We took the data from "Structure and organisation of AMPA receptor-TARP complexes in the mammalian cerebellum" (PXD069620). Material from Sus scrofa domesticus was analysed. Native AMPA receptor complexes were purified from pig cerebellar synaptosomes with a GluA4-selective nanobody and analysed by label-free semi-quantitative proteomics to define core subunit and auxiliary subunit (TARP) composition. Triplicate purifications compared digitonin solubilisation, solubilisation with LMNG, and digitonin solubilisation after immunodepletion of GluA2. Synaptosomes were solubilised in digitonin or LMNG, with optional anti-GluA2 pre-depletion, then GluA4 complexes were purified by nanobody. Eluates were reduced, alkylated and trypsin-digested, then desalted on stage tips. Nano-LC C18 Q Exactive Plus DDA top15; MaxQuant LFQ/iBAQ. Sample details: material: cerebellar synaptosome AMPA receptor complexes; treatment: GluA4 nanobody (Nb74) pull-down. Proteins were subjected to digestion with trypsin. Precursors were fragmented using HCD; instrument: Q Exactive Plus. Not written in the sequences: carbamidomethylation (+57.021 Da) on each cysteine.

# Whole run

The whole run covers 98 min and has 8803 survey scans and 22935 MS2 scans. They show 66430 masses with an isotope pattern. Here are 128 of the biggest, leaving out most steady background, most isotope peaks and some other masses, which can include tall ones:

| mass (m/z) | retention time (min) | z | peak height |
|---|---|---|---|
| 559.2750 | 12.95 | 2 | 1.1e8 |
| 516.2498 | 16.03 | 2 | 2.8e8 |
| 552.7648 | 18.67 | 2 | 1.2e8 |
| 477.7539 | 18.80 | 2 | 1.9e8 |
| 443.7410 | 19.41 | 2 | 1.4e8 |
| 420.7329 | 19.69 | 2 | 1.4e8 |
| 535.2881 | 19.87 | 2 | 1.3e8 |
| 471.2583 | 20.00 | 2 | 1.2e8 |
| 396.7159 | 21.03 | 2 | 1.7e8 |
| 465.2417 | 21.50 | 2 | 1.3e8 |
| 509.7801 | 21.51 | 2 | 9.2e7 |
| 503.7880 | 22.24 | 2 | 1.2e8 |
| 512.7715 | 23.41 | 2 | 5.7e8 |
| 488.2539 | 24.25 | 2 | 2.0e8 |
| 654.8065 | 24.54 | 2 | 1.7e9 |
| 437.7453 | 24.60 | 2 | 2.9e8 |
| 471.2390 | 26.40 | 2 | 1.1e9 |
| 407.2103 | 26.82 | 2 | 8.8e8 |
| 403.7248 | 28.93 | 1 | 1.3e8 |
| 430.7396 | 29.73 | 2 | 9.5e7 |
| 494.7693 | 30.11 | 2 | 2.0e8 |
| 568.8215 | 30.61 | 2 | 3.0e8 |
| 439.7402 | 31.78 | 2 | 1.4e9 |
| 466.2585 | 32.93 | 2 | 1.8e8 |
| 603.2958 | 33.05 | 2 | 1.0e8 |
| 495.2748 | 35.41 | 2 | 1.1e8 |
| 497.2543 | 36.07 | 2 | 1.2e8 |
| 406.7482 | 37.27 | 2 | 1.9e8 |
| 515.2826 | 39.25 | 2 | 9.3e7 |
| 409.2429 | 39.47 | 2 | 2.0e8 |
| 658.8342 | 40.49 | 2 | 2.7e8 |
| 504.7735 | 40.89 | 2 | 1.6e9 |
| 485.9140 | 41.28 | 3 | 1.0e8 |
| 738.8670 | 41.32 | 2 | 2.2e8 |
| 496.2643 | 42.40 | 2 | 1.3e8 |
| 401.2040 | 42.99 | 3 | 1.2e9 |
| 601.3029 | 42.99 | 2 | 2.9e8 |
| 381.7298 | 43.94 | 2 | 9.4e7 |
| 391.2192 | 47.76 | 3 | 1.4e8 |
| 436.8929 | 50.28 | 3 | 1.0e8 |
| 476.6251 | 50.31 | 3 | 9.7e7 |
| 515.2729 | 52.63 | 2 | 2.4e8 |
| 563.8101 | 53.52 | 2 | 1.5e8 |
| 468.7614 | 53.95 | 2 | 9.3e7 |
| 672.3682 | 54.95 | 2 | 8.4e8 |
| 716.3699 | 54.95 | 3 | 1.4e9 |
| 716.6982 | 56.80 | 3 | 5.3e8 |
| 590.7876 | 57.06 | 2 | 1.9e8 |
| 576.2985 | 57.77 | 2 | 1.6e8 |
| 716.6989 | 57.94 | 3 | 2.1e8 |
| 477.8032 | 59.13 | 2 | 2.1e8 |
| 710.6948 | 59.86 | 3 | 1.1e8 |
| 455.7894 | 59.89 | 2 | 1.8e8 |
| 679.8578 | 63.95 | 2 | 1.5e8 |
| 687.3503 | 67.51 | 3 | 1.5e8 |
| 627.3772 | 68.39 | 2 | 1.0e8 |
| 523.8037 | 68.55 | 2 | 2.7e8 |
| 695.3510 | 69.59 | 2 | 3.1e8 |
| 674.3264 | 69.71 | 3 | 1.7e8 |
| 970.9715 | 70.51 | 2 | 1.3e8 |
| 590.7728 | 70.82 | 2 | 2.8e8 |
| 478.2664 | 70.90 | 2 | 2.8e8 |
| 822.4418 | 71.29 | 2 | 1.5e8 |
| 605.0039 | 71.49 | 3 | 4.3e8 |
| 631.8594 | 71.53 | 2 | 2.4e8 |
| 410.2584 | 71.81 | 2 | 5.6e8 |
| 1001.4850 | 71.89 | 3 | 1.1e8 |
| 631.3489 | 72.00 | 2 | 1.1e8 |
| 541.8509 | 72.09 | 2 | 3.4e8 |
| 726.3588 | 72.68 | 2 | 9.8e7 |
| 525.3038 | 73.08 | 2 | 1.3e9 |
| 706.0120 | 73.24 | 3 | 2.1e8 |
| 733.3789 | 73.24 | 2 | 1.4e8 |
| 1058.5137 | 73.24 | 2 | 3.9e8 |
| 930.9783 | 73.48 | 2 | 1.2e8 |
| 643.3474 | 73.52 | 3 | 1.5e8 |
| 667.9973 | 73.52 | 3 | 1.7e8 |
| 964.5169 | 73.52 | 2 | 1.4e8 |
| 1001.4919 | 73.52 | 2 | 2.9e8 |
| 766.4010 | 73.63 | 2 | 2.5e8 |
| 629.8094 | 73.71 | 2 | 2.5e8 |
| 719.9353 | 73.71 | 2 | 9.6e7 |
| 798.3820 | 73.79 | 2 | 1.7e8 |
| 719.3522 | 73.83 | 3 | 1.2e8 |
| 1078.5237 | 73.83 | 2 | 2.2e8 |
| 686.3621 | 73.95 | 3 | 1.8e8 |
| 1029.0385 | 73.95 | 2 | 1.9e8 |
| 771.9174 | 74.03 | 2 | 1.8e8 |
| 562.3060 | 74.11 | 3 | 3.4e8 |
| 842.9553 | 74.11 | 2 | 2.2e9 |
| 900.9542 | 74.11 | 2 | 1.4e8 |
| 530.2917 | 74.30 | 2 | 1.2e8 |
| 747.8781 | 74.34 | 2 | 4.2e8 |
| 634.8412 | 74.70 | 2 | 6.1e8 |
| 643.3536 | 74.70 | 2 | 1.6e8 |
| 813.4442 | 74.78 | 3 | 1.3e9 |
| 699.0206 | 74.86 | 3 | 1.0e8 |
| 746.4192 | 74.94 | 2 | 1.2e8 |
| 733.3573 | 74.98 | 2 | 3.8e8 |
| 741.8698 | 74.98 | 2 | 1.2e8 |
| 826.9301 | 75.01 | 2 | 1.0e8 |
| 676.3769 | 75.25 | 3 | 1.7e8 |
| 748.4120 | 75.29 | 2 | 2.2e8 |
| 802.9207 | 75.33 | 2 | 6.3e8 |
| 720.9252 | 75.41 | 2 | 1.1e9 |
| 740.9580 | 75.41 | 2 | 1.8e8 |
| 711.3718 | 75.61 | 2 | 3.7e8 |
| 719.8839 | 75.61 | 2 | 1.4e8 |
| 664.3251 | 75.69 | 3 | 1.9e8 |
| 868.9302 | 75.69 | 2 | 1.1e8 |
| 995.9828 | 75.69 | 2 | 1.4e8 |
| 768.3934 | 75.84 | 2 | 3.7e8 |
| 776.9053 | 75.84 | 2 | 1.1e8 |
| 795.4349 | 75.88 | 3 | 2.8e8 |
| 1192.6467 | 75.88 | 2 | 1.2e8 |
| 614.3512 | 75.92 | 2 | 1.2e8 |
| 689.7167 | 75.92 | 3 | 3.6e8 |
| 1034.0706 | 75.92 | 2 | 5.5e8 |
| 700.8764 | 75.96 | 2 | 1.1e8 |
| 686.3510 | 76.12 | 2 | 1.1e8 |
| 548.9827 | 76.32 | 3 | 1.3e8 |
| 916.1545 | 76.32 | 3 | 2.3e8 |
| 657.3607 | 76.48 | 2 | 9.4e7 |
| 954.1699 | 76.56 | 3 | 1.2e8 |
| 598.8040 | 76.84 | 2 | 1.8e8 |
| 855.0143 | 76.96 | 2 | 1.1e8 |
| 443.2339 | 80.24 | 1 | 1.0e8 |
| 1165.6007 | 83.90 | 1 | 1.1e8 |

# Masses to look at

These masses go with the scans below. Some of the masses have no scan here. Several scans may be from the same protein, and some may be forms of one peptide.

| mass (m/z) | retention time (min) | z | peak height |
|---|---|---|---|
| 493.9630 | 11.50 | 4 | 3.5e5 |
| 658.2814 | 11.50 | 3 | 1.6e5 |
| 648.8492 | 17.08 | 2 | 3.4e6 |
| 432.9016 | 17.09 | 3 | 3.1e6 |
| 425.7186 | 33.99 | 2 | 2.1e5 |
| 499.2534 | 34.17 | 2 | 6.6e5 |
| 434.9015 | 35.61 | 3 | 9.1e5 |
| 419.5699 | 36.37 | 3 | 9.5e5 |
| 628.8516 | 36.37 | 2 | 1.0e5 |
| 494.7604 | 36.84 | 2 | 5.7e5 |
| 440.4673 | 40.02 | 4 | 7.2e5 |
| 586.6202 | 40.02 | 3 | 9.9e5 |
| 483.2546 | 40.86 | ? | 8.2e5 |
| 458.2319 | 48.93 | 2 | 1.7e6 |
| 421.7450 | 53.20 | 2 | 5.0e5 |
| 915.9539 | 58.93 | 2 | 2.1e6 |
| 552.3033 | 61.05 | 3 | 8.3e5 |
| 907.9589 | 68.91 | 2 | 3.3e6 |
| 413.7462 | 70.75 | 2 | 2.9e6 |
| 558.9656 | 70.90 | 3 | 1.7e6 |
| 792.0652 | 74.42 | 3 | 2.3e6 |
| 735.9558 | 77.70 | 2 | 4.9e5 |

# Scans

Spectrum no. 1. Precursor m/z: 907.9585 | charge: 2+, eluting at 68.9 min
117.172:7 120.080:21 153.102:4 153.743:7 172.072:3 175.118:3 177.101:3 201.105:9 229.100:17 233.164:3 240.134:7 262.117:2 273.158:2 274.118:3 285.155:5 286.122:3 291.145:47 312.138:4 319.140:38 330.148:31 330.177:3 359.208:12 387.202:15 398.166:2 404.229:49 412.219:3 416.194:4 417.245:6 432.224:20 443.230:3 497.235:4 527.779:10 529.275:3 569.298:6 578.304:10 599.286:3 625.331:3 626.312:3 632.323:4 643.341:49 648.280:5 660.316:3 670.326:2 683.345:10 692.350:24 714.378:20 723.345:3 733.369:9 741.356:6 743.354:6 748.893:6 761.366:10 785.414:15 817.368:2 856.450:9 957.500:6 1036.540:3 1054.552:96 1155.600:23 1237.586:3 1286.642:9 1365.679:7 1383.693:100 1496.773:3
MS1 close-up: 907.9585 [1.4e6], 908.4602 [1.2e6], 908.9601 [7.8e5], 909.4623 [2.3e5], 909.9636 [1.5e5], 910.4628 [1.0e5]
Explained peaks:
417.25  y4
643.34  y6 +PE
714.38  y7 +A
785.41  y8 +A
856.45  y9 +A
957.50  y10 +T
1054.55  y11 +P
527.78  y11^2+
1155.60  y12 +T
578.30  y12^2+
1286.64  y13 +M
1383.69  y14 +P
692.35  y14^2+
1496.77  y15 +L
748.89  y15^2+
172.07  b3 +GGG
319.14  b4 +F
432.22  b5 +L
529.28  b6 +P
660.32  b7 +M
761.37  b8 +T
625.33  y6-H2O
626.31  y6-NH3
1036.54  y11-H2O
569.30  y12-H2O^2+
1365.68  y14-H2O
683.35  y14-H2O^2+
743.35  b8-H2O
291.15  a4
404.23  a5
632.32  a7
733.37  a8
201.11  internal-PM-CO
229.10  internal-PM
240.13  internal-AAP
262.12  internal-GGF
312.14  internal-PMT-H2O
330.15  internal-PMT
398.17  internal-PEGN
412.22  internal-PTAAA
443.23  internal-LPMT
497.24  internal-PEGNV
599.29  internal-PMTPTA
120.08  immonium F
Suggested sequence: GGGFLPMTPTAAAPEGNVK
Match confidence: firm
Could also be: nothing close
Source protein: Inositol 1,4,5-trisphosphate receptor (ITPR1, A0A8D0Q4R5)

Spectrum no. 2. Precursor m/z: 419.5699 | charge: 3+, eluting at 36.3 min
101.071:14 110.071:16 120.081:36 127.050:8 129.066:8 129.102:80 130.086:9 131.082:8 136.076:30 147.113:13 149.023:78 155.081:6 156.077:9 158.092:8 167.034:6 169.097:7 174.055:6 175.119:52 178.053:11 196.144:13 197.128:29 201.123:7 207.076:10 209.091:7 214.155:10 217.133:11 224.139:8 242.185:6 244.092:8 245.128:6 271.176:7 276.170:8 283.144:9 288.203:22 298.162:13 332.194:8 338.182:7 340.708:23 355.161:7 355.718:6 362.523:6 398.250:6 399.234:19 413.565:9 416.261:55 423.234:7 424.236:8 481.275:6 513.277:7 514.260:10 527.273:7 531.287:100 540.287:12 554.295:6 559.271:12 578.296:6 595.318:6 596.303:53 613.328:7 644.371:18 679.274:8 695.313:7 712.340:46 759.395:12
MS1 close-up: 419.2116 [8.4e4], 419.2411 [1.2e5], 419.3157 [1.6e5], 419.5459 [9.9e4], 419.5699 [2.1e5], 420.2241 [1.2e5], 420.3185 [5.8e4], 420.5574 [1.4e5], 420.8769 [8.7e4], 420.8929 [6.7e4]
Explained peaks:
175.12  y1 +R
288.20  y2 +L
416.26  y3 +Q
531.29  y4 +D
644.37  y5 +L
759.40  y6 +D
613.33  b5
158.09  y1-NH3
271.18  y2-NH3
398.25  y3-H2O
399.23  y3-NH3
513.28  y4-H2O
514.26  y4-NH3
224.14  b2-H2O
481.28  b4-NH3
595.32  b5-H2O
596.30  b5-NH3
298.16  b5-H2O^2+
101.07  a1
214.16  a2
413.57  prec-H2O^3+
242.19  internal-IK
244.09  internal-QD
Suggested sequence: QIKQDLDQLR
Match confidence: firm
Could also be: nothing close
Source protein: Inositol 1,4,5-trisphosphate receptor (ITPR1, A0A8D0Q4R5)

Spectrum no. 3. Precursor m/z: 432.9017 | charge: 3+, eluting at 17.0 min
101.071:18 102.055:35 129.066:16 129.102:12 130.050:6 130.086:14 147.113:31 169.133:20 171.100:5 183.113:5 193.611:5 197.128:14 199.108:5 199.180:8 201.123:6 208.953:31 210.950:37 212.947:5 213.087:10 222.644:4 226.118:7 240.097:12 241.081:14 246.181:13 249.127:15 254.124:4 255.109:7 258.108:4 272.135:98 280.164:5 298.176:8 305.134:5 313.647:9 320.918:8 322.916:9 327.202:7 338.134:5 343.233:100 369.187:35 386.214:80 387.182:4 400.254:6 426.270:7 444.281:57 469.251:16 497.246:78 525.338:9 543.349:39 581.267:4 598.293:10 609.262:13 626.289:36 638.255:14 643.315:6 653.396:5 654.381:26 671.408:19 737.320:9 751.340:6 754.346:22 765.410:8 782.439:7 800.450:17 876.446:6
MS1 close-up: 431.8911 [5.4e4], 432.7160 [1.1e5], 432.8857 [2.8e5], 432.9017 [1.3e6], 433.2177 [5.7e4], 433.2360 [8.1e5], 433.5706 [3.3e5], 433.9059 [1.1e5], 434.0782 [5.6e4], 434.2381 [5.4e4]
Explained peaks:
147.11  y1 +K
246.18  y2 +V
343.23  y3 +P
444.28  y4 +T
222.64  y4^2+
543.35  y5 +V
671.41  y6 +Q
800.45  y7 +E
272.14  b2 +RD
369.19  b3 +P
497.25  b4 +Q
249.13  b4^2+
626.29  b5 +E
313.65  b5^2+
754.35  b6 +Q
129.10  y1-H2O
130.09  y1-NH3
426.27  y4-H2O
525.34  y5-H2O
653.40  y6-H2O
654.38  y6-NH3
327.20  y6-H2O^2+
782.44  y7-H2O
254.12  b2-H2O
255.11  b2-NH3
609.26  b5-NH3
305.13  b5-NH3^2+
737.32  b6-NH3
469.25  a4
598.29  a5
169.13  internal-PV-CO
183.11  internal-VT-H2O
197.13  internal-PV
199.11  internal-TP
201.12  internal-VT
213.09  internal-DP
226.12  internal-PQ
240.10  internal-QE-H2O
258.11  internal-QE
280.16  internal-VTP-H2O
298.18  internal-VTP
101.07  immonium Q
102.06  immonium E
Suggested sequence: RDPQEQVTPVK
Match confidence: firm
Could also be: nothing close
Source protein: Inositol 1,4,5-trisphosphate receptor (ITPR1, A0A8D0Q4R5)

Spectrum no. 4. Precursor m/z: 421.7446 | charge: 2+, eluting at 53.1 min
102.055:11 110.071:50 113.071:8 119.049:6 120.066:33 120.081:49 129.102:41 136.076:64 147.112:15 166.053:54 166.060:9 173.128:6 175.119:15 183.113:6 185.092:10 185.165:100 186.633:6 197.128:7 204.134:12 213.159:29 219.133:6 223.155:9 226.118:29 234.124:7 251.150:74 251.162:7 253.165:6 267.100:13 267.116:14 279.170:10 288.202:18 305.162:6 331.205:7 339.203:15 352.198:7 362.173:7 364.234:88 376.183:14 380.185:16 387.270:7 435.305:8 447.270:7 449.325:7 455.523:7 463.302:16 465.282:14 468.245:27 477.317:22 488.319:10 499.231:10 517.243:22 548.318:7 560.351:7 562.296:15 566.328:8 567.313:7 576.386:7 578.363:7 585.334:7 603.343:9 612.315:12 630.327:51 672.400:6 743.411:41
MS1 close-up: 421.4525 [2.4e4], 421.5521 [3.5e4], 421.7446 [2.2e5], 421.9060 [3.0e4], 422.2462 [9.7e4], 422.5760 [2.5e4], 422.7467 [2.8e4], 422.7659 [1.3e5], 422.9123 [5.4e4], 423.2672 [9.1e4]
Explained peaks:
166.05  y1 +M(ox)
267.10  y2 +T
380.19  y3 +L
517.24  y4 +H
630.33  y5 +L
743.41  y6 +L
213.16  b2 +VL
463.30  b4 +LH
576.39  b5 +L
102.06  y1-CH4SO
362.17  y3-H2O
499.23  y4-H2O
566.33  y5-CH4SO
612.32  y5-H2O
185.17  a2
435.31  a4
352.20  internal-HLT
364.23  internal-LLH
465.28  internal-LHLT
477.32  internal-LLHL
110.07  immonium H
Suggested sequence: VLLHLTM(ox)
Match confidence: good
Could also be: VLIHLTM(ox) (speculative)
Source protein: Inositol 1,4,5-trisphosphate receptor (ITPR1, A0A8D0Q4R5)

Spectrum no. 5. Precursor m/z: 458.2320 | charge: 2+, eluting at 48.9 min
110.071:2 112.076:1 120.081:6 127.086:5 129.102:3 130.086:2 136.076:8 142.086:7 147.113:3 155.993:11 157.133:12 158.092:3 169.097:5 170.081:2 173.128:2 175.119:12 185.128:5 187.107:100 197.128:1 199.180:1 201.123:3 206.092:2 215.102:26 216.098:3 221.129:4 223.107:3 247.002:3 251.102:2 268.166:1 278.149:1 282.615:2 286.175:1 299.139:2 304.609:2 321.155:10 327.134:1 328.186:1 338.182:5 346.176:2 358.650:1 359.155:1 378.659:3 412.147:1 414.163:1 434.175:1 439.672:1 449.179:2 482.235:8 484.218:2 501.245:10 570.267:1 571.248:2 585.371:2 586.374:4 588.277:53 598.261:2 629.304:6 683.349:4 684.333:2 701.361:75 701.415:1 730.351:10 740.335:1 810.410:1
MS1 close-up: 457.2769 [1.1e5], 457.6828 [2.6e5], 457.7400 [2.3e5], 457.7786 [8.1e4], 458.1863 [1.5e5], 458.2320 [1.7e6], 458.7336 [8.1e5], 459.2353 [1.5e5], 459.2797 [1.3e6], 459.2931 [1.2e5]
Explained peaks:
175.12  y1 +R
338.18  y2 +Y
501.25  y3 +Y
588.28  y4 +S
701.36  y5 +L
215.10  b2 +DV
328.19  b3 +L
158.09  y1-NH3
321.16  y2-NH3
484.22  y3-NH3
570.27  y4-H2O
571.25  y4-NH3
683.35  y5-H2O
684.33  y5-NH3
187.11  a2
173.13  internal-LS-CO
201.12  internal-LS
223.11  internal-SY-CO
251.10  internal-SY
299.14  internal-YY-CO
327.13  internal-YY
414.16  internal-SYY
136.08  immonium Y
Suggested sequence: DVLSYYR
Match confidence: firm
Could also be: nothing close
Source protein: Inositol 1,4,5-trisphosphate receptor (ITPR1, A0A8D0Q4R5)

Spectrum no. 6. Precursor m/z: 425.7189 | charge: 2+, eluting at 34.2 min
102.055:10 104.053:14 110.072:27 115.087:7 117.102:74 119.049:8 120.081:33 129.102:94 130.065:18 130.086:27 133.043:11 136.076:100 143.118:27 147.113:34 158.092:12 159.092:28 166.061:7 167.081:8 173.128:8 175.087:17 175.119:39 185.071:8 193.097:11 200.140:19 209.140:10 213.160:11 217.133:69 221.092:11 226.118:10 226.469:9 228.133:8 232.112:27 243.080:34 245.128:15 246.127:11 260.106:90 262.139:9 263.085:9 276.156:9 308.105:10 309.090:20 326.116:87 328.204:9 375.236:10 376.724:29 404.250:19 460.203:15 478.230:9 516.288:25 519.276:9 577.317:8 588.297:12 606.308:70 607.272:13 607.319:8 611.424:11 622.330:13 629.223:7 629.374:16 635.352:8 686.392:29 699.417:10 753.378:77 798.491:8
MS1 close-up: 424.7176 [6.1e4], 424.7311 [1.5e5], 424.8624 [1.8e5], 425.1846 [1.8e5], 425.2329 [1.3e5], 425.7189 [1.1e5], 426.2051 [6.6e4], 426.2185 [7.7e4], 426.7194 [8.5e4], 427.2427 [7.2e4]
Explained peaks:
147.11  y1 +K
276.16  y2 +E
404.25  y3 +K
519.28  y4 +D
606.31  y5 +S
753.38  y6 +F
245.13  b2 +PF
129.10  y1-H2O
130.09  y1-NH3
588.30  y5-H2O
217.13  a2
460.20  internal-SDKE
478.23  internal-FSDK
102.06  immonium E
120.08  immonium F
Suggested sequence: PFSDKEK
Match confidence: firm
Could also be: nothing close
Source protein: Inositol 1,4,5-trisphosphate receptor (ITPR1, A0A8D0Q4R5)

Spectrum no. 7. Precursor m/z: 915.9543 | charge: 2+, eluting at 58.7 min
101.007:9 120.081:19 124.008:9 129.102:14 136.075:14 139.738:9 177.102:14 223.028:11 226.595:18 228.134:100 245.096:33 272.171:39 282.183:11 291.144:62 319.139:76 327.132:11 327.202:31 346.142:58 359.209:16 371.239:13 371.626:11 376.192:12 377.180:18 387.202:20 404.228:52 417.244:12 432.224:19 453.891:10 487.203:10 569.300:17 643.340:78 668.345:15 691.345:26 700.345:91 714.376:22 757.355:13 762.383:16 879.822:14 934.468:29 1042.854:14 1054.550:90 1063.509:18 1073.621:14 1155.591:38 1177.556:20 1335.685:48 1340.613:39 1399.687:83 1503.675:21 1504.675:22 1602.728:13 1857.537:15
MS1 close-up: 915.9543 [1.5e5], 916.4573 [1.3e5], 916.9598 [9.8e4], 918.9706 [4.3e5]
Against scan 1, the neutral mass is about 15.99 Da heavier. Shared peaks include that scan's b4, b5, y4, y6, y7, y11 and y12. Moved by the same mass, divided by the ion's charge: scan 1's y14 to 1399.69, y14^2+ to 700.35.
Explained peaks:
417.24  y4
643.34  y6 +PE
714.38  y7 +A
1054.55  y11
1155.59  y12 +T
1399.69  y14 +PM(ox)
700.35  y14^2+
319.14  b4
432.22  b5 +L
129.10  y1-H2O
569.30  y12-H2O^2+
1335.69  y14-CH4SO
668.35  y14-CH4SO^2+
691.35  y14-H2O^2+
291.14  a4
404.23  a5
346.14  internal-PM(ox)T
120.08  immonium F
Suggested sequence: GGGFLPM(ox)TPTAAAPEGNVK
Match confidence: good
Could also be: nothing close
Source protein: Inositol 1,4,5-trisphosphate receptor (ITPR1, A0A8D0Q4R5)

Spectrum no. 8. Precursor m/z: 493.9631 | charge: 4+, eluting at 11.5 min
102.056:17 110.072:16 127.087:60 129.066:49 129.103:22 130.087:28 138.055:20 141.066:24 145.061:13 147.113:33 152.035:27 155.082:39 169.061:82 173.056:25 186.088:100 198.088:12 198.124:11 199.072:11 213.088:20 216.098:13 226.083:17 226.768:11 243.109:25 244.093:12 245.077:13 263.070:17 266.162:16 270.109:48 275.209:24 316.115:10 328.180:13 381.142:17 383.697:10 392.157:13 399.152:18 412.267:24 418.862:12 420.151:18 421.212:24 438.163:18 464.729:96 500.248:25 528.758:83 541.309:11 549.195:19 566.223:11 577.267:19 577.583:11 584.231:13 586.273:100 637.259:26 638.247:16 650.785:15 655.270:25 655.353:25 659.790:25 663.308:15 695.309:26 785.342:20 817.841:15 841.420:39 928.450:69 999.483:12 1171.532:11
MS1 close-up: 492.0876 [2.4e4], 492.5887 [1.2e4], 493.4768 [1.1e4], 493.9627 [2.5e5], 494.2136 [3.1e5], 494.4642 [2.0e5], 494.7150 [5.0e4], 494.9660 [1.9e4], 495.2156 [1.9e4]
Explained peaks:
147.11  y1 +K
275.21  y2 +K
412.27  y3 +H
541.31  y4 +E
655.35  y5 +N
328.18  y5^2+
841.42  y7 +GE
421.21  y7^2+
928.45  y8 +S
464.73  y8^2+
999.48  y9 +A
500.25  y9^2+
528.76  y10^2+ +G
1171.53  y11 +D
586.27  y11^2+
659.79  y12^2+ +M(ox)
695.31  y13^2+ +A
577.58  y16^3+ +PDE
186.09  b2 +GQ
243.11  b3 +G
584.23  b6 +PDE
655.27  b7 +A
129.10  y1-H2O
130.09  y1-NH3
198.12  y3-NH3^2+
383.70  y6-H2O^2+
577.27  y11-H2O^2+
650.79  y12-H2O^2+
663.31  y13-CH4SO^2+
169.06  b2-NH3
226.08  b3-NH3
438.16  b5-NH3
566.22  b6-H2O
637.26  b7-H2O
638.25  b7-NH3
127.09  internal-GP-CO
129.07  internal-GA
145.06  internal-SG
155.08  internal-GP
173.06  internal-DG
198.09  internal-GAS-H2O
213.09  internal-PD
216.10  internal-GAS
244.09  internal-EN
245.08  internal-DE
263.07  internal-M(ox)D
266.16  internal-HK
270.11  internal-GPD
316.12  internal-DEA
399.15  internal-GPDE
102.06  immonium E
110.07  immonium H
Suggested sequence: GQGPDEAM(ox)DGASGENEHKK
Match confidence: firm
Could also be: nothing close
Source protein: Inositol 1,4,5-trisphosphate receptor (ITPR1, A0A8D0Q4R5)

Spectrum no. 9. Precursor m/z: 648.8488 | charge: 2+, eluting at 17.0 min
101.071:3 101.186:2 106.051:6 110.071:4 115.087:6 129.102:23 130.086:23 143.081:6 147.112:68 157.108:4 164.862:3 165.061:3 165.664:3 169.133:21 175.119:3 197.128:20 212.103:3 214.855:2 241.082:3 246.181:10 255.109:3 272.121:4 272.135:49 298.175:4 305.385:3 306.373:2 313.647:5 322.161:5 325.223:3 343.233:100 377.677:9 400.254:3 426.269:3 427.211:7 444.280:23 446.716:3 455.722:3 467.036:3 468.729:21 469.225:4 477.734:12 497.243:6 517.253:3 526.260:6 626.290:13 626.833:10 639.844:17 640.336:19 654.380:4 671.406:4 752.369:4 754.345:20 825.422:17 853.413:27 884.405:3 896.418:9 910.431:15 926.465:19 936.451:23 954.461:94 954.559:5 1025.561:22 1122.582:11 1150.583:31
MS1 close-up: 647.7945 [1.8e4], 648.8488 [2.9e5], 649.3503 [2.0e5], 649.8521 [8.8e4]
Same neutral mass as scan 3, in a different charge state and at about the same time. The peaks in common include scan 3's b5, b5^2+, b6, y1, y2, y3, y4 and y6.
Explained peaks:
147.11  y1 +K
246.18  y2 +V
343.23  y3 +P
444.28  y4 +T
671.41  y6 +QV
1025.56  y9 +PQE
272.14  b2 +RD
497.24  b4 +PQ
626.29  b5 +E
313.65  b5^2+
754.35  b6 +Q
377.68  b6^2+
853.41  b7 +V
427.21  b7^2+
954.46  b8 +T
477.73  b8^2+
526.26  b9^2+ +P
1150.58  b10 +V
129.10  y1-H2O
130.09  y1-NH3
325.22  y3-H2O
426.27  y4-H2O
654.38  y6-NH3
1122.58  y10-H2O
255.11  b2-NH3
936.45  b8-H2O
468.73  b8-H2O^2+
469.23  b8-NH3^2+
517.25  b9-H2O^2+
825.42  a7
926.47  a8
639.84  prec-H2O^2+
640.34  prec-NH3^2+
169.13  internal-PV-CO
197.13  internal-PV
298.18  internal-VTP
101.07  immonium Q
Suggested sequence: RDPQEQVTPVK
Match confidence: firm
Could also be: nothing close
Source protein: Inositol 1,4,5-trisphosphate receptor (ITPR1, A0A8D0Q4R5)

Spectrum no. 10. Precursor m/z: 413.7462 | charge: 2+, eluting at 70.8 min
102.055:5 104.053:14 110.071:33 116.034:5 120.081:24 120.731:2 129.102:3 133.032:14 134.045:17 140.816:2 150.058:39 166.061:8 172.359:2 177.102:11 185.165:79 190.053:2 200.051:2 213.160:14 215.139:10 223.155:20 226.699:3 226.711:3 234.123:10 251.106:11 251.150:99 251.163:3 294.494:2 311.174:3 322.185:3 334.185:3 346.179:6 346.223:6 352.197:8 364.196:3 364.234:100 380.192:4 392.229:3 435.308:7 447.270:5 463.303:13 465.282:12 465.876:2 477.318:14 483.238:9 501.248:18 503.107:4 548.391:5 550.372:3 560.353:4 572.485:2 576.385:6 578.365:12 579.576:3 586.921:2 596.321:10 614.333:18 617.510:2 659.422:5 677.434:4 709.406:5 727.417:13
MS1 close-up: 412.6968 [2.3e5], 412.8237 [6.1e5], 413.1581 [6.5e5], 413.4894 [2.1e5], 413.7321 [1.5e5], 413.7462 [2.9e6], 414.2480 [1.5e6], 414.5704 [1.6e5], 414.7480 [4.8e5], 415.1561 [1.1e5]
Compared with scan 4, this peptide measures about 16.00 Da lighter. Recurring here: that scan's b2, b4 and b5. Moved by the same mass: that scan's y1 to 150.06, y2 to 251.11, y4 to 501.25, y5 to 614.33, y6 to 727.42.
Explained peaks:
150.06  y1 +M
251.11  y2 +T
501.25  y4 +HL
614.33  y5 +L
727.42  y6 +L
213.16  b2 +VL
463.30  b4 +LH
576.39  b5 +L
677.43  b6 +T
346.18  y3-H2O
483.24  y4-H2O
596.32  y5-H2O
709.41  y6-H2O
659.42  b6-H2O
185.17  a2
435.31  a4
548.39  a5
334.19  internal-HLT-H2O
352.20  internal-HLT
364.23  internal-LLH
465.28  internal-LHLT
477.32  internal-LLHL
104.05  immonium M
110.07  immonium H
Suggested sequence: VLLHLTM
Match confidence: good
Could also be: VLIHLTM (speculative)
Source protein: Inositol 1,4,5-trisphosphate receptor (ITPR1, A0A8D0Q4R5)

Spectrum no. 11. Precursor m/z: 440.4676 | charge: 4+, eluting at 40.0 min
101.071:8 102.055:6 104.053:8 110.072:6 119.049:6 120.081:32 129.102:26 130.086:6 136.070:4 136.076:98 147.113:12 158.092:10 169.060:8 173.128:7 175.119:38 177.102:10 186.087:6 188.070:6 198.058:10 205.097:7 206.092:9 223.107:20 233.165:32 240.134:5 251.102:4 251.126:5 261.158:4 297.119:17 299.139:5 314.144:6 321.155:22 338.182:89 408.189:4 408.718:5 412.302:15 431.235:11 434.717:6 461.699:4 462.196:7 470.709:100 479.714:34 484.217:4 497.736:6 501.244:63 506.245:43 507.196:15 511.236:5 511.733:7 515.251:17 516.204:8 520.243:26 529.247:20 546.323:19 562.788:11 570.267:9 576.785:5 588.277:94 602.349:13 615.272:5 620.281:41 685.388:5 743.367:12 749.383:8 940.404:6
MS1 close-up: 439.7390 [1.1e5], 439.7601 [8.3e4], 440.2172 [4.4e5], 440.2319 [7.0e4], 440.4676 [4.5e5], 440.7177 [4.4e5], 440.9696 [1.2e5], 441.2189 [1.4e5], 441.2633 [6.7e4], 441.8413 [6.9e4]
Explained peaks:
175.12  y1 +R
338.18  y2 +Y
501.24  y3 +Y
251.13  y3^2+
588.28  y4 +S
479.71  b8^2+
529.25  b9^2+ +V
158.09  y1-NH3
321.16  y2-NH3
484.22  y3-NH3
570.27  y4-H2O
169.06  b2-H2O
297.12  b3-H2O
940.40  b8-H2O
470.71  b8-H2O^2+
520.24  b9-H2O^2+
576.79  b10-H2O^2+
102.06  a1
186.09  internal-GQ
223.11  internal-SY-CO
251.10  internal-SY
516.20  internal-EDRD
101.07  immonium Q
136.08  immonium Y
Suggested sequence: EGQKEDRDVLSYYR picked at isotope +1
Match confidence: good
Could also be: nothing close
Source protein: Inositol 1,4,5-trisphosphate receptor (ITPR1, A0A8D0Q4R5)

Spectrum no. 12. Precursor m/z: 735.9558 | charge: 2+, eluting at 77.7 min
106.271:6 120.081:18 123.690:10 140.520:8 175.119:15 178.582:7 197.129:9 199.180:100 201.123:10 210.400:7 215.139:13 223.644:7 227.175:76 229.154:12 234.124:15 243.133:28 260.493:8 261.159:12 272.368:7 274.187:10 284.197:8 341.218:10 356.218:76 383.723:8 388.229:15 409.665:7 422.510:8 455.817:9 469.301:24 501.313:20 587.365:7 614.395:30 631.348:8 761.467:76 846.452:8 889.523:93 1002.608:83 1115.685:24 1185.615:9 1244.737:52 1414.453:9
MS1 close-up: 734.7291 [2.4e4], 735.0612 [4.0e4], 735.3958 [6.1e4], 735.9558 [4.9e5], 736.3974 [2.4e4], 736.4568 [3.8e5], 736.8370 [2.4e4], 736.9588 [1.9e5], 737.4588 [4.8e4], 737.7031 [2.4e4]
Explained peaks:
175.12  y1 +R
274.19  y2 +V
388.23  y3 +N
501.31  y4 +L
614.40  y5 +I
761.47  y6 +F
889.52  y7 +Q
1002.61  y8 +L
1115.69  y9 +I
1244.74  y10 +E
227.18  b2 +II
356.22  b3 +E
469.30  b4 +I
199.18  a2
215.14  internal-IE-CO
243.13  internal-IE
261.16  internal-FI
341.22  internal-ILN
120.08  immonium F
Suggested sequence: IIEILQFILNVR
Match confidence: tentative
Could also be: ILEILQFILNVR (tentative)
Source protein: Inositol 1,4,5-trisphosphate receptor (ITPR1, A0A8D0Q4R5)

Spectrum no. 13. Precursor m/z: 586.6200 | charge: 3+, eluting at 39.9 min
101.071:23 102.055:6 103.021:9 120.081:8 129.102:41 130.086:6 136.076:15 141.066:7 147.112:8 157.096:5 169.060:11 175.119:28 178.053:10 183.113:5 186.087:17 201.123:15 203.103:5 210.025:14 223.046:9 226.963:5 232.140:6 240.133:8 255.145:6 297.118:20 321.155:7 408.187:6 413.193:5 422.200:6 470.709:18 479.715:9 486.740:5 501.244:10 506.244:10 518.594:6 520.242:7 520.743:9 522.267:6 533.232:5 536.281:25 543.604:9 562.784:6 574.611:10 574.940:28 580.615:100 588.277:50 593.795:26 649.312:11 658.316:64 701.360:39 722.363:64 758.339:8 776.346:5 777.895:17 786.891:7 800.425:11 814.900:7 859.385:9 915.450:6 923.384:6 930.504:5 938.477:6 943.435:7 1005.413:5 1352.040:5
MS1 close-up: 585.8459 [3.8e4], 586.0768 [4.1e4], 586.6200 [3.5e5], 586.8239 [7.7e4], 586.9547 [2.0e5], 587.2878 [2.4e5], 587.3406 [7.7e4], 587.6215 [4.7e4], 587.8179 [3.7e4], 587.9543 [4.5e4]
Compared with scan 5, this peptide measures about 842.39 Da heavier. The peaks in common include that scan's y1, y3, y4 and y5.
Explained peaks:
175.12  y1 +R
501.24  y3 +YY
588.28  y4 +S
701.36  y5 +L
800.43  y6 +V
915.45  y7 +D
536.28  y8^2+ +R
593.80  y9^2+ +D
658.32  y10^2+ +E
722.36  y11^2+ +K
814.90  y13^2+ +GQ
543.60  y13^3+
422.20  b7^2+
479.72  b8^2+ +D
321.16  y2-NH3
649.31  y10-H2O^2+
169.06  b2-H2O
297.12  b3-H2O
413.19  b7-H2O^2+
470.71  b8-H2O^2+
520.24  b9-H2O^2+
102.06  a1
580.62  prec-H2O^3+
183.11  internal-LS-H2O
186.09  internal-GQ
201.12  internal-LS
101.07  immonium Q
136.08  immonium Y
Suggested sequence: EGQKEDRDVLSYYR
Match confidence: firm
Could also be: nothing close
Source protein: Inositol 1,4,5-trisphosphate receptor (ITPR1, A0A8D0Q4R5)

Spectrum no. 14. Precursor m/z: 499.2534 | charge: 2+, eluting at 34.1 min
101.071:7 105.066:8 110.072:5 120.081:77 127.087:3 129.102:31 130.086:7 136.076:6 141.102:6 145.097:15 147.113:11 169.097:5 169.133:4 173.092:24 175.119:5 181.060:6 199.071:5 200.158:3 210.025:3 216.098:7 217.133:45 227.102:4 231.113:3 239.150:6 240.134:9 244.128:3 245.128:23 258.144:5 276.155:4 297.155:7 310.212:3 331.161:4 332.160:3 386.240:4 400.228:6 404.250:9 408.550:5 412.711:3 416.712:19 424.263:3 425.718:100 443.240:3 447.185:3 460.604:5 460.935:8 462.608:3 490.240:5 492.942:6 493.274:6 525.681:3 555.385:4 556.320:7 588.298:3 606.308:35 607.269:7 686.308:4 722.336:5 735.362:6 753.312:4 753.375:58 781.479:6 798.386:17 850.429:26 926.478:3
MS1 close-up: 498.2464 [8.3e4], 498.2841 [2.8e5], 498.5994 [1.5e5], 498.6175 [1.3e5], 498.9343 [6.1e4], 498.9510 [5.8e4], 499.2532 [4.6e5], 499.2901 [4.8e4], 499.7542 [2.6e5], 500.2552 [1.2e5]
Relative to scan 6, the neutral mass is about 147.07 Da heavier. Recurring here: that scan's y1, y2, y3, y5 and y6.
Explained peaks:
147.11  y1 +K
276.16  y2 +E
404.25  y3 +K
606.31  y5 +SD
753.38  y6 +F
850.43  y7 +P
425.72  y7^2+
245.13  b2 +FP
129.10  y1-H2O
130.09  y1-NH3
258.14  y2-H2O
386.24  y3-H2O
588.30  y5-H2O
735.36  y6-H2O
416.71  y7-H2O^2+
217.13  a2
244.13  internal-DK
331.16  internal-SDK
332.16  internal-PFS
447.19  internal-PFSD
120.08  immonium F
Suggested sequence: FPFSDKEK
Match confidence: firm
Could also be: nothing close
Source protein: Inositol 1,4,5-trisphosphate receptor (ITPR1, A0A8D0Q4R5)

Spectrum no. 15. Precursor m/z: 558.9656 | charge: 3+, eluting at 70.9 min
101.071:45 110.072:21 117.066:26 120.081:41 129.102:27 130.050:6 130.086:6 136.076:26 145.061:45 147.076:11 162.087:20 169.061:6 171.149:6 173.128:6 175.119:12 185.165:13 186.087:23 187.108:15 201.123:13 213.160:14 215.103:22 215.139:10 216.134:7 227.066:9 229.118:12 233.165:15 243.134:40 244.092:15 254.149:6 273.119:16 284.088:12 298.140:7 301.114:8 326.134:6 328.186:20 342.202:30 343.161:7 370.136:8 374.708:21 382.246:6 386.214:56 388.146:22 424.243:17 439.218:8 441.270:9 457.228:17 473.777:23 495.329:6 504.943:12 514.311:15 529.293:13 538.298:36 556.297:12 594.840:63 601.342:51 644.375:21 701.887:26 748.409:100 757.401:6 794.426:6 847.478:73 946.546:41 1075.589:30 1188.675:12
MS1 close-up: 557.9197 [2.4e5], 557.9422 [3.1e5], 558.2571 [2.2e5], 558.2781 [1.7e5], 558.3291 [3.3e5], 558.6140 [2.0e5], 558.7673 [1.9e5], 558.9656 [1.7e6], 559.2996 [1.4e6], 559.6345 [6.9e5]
Explained peaks:
175.12  y1 +R
386.21  y3 +PN
514.31  y4 +K
601.34  y5 +S
748.41  y6 +F
374.71  y6^2+
847.48  y7 +V
424.24  y7^2+
946.55  y8 +V
473.78  y8^2+
1075.59  y9 +E
538.30  y9^2+
1188.68  y10 +L
594.84  y10^2+
644.38  y11^2+ +V
701.89  y12^2+ +D
794.43  y14^2+ +GQ
145.06  b2 +SG
273.12  b3 +Q
388.15  b4 +D
529.29  y9-H2O^2+
757.40  y13-NH3^2+
370.14  b4-H2O
117.07  a2
185.17  internal-VL-CO
186.09  internal-GQ
187.11  internal-DV-CO
201.12  internal-EV-CO
213.16  internal-VL
215.10  internal-DV
215.14  internal-LE-CO
216.13  internal-SK
229.12  internal-EV
243.13  internal-LE
244.09  internal-QD
301.11  internal-GQD
328.19  internal-DVL
342.20  internal-VLE
343.16  internal-QDV
441.27  internal-VLEV
457.23  internal-DVLE
101.07  immonium Q
120.08  immonium F
Suggested sequence: SGQDVLEVVFSKPNR
Match confidence: firm
Could also be: nothing close
Source protein: Inositol 1,4,5-trisphosphate receptor (ITPR1, A0A8D0Q4R5)

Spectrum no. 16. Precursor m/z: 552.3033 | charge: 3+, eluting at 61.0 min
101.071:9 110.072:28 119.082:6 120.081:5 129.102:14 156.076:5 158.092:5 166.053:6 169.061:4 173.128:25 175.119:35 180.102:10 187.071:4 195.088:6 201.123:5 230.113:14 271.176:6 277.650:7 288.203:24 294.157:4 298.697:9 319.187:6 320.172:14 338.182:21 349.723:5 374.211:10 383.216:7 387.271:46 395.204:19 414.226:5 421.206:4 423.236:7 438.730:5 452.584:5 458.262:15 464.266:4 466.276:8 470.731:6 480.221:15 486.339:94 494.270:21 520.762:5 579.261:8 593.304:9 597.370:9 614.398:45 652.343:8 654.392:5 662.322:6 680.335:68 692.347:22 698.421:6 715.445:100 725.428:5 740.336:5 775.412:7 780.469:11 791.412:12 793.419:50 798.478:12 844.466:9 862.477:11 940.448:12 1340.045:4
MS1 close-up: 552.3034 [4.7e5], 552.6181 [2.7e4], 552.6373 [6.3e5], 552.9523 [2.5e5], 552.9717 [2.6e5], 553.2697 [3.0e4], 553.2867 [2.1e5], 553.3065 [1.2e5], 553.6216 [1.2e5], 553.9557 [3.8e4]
Explained peaks:
175.12  y1 +R
288.20  y2 +L
387.27  y3 +V
486.34  y4 +V
614.40  y5 +Q
715.45  y6 +T
862.48  y7 +M(ox)
201.12  b2 +SI
338.18  b3 +H
395.20  b4 +G
494.27  b5 +V
680.34  b7 +GE
793.42  b8 +L
940.45  b9 +M(ox)
470.73  b9^2+
158.09  y1-NH3
271.18  y2-NH3
597.37  y5-NH3
698.42  y6-NH3
798.48  y7-CH4SO
844.47  y7-H2O
320.17  b3-H2O
662.32  b7-H2O
775.41  b8-H2O
173.13  a2
466.28  a5
652.34  a7
169.06  internal-GE-H2O
187.07  internal-GE
195.09  internal-HG
230.11  internal-TQ
294.16  internal-HGV
101.07  immonium Q
110.07  immonium H
Suggested sequence: SIHGVGELM(ox)TQVVLR
Match confidence: firm
Could also be: nothing close
Source protein: Inositol 1,4,5-trisphosphate receptor (ITPR1, A0A8D0Q4R5)

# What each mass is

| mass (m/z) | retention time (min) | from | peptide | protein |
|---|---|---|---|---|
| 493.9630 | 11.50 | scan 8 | GQGPDEAM(ox)DGASGENEHKK | ITPR1 |
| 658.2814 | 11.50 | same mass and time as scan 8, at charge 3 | GQGPDEAM(ox)DGASGENEHKK | ITPR1 |
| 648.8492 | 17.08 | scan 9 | RDPQEQVTPVK | ITPR1 |
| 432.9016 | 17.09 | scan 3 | RDPQEQVTPVK | ITPR1 |
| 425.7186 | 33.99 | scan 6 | PFSDKEK | ITPR1 |
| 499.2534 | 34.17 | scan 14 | FPFSDKEK | ITPR1 |
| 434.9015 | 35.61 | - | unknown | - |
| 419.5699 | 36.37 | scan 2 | QIKQDLDQLR | ITPR1 |
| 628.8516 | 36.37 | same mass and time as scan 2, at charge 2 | QIKQDLDQLR | ITPR1 |
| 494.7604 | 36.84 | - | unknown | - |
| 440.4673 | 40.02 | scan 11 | EGQKEDRDVLSYYR picked at isotope +1 | ITPR1 |
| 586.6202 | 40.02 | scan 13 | EGQKEDRDVLSYYR | ITPR1 |
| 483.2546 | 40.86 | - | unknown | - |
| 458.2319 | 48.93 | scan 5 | DVLSYYR | ITPR1 |
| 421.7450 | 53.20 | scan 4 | VLLHLTM(ox) | ITPR1 |
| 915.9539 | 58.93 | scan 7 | GGGFLPM(ox)TPTAAAPEGNVK | ITPR1 |
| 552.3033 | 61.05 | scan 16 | SIHGVGELM(ox)TQVVLR | ITPR1 |
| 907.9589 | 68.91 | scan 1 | GGGFLPMTPTAAAPEGNVK | ITPR1 |
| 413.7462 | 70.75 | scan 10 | VLLHLTM | ITPR1 |
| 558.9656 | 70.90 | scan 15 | SGQDVLEVVFSKPNR | ITPR1 |
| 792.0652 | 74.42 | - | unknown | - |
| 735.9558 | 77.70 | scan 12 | IIEILQFILNVR (I or L uncertain) | ITPR1 |

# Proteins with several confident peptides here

- Scans 1, 2, 3, 4, 5, 6, 7, 8, 9, 10, 11, 12, 13, 14, 15 and 16: 12 peptides of Inositol 1,4,5-trisphosphate receptor (ITPR1, A0A8D0Q4R5). These scans cover residues 490-504, 721-734, 792-802, 852-859, 930-963, 981-992, 1070-1076, 1121-1130 and 1143-1161 of its 2755 residues.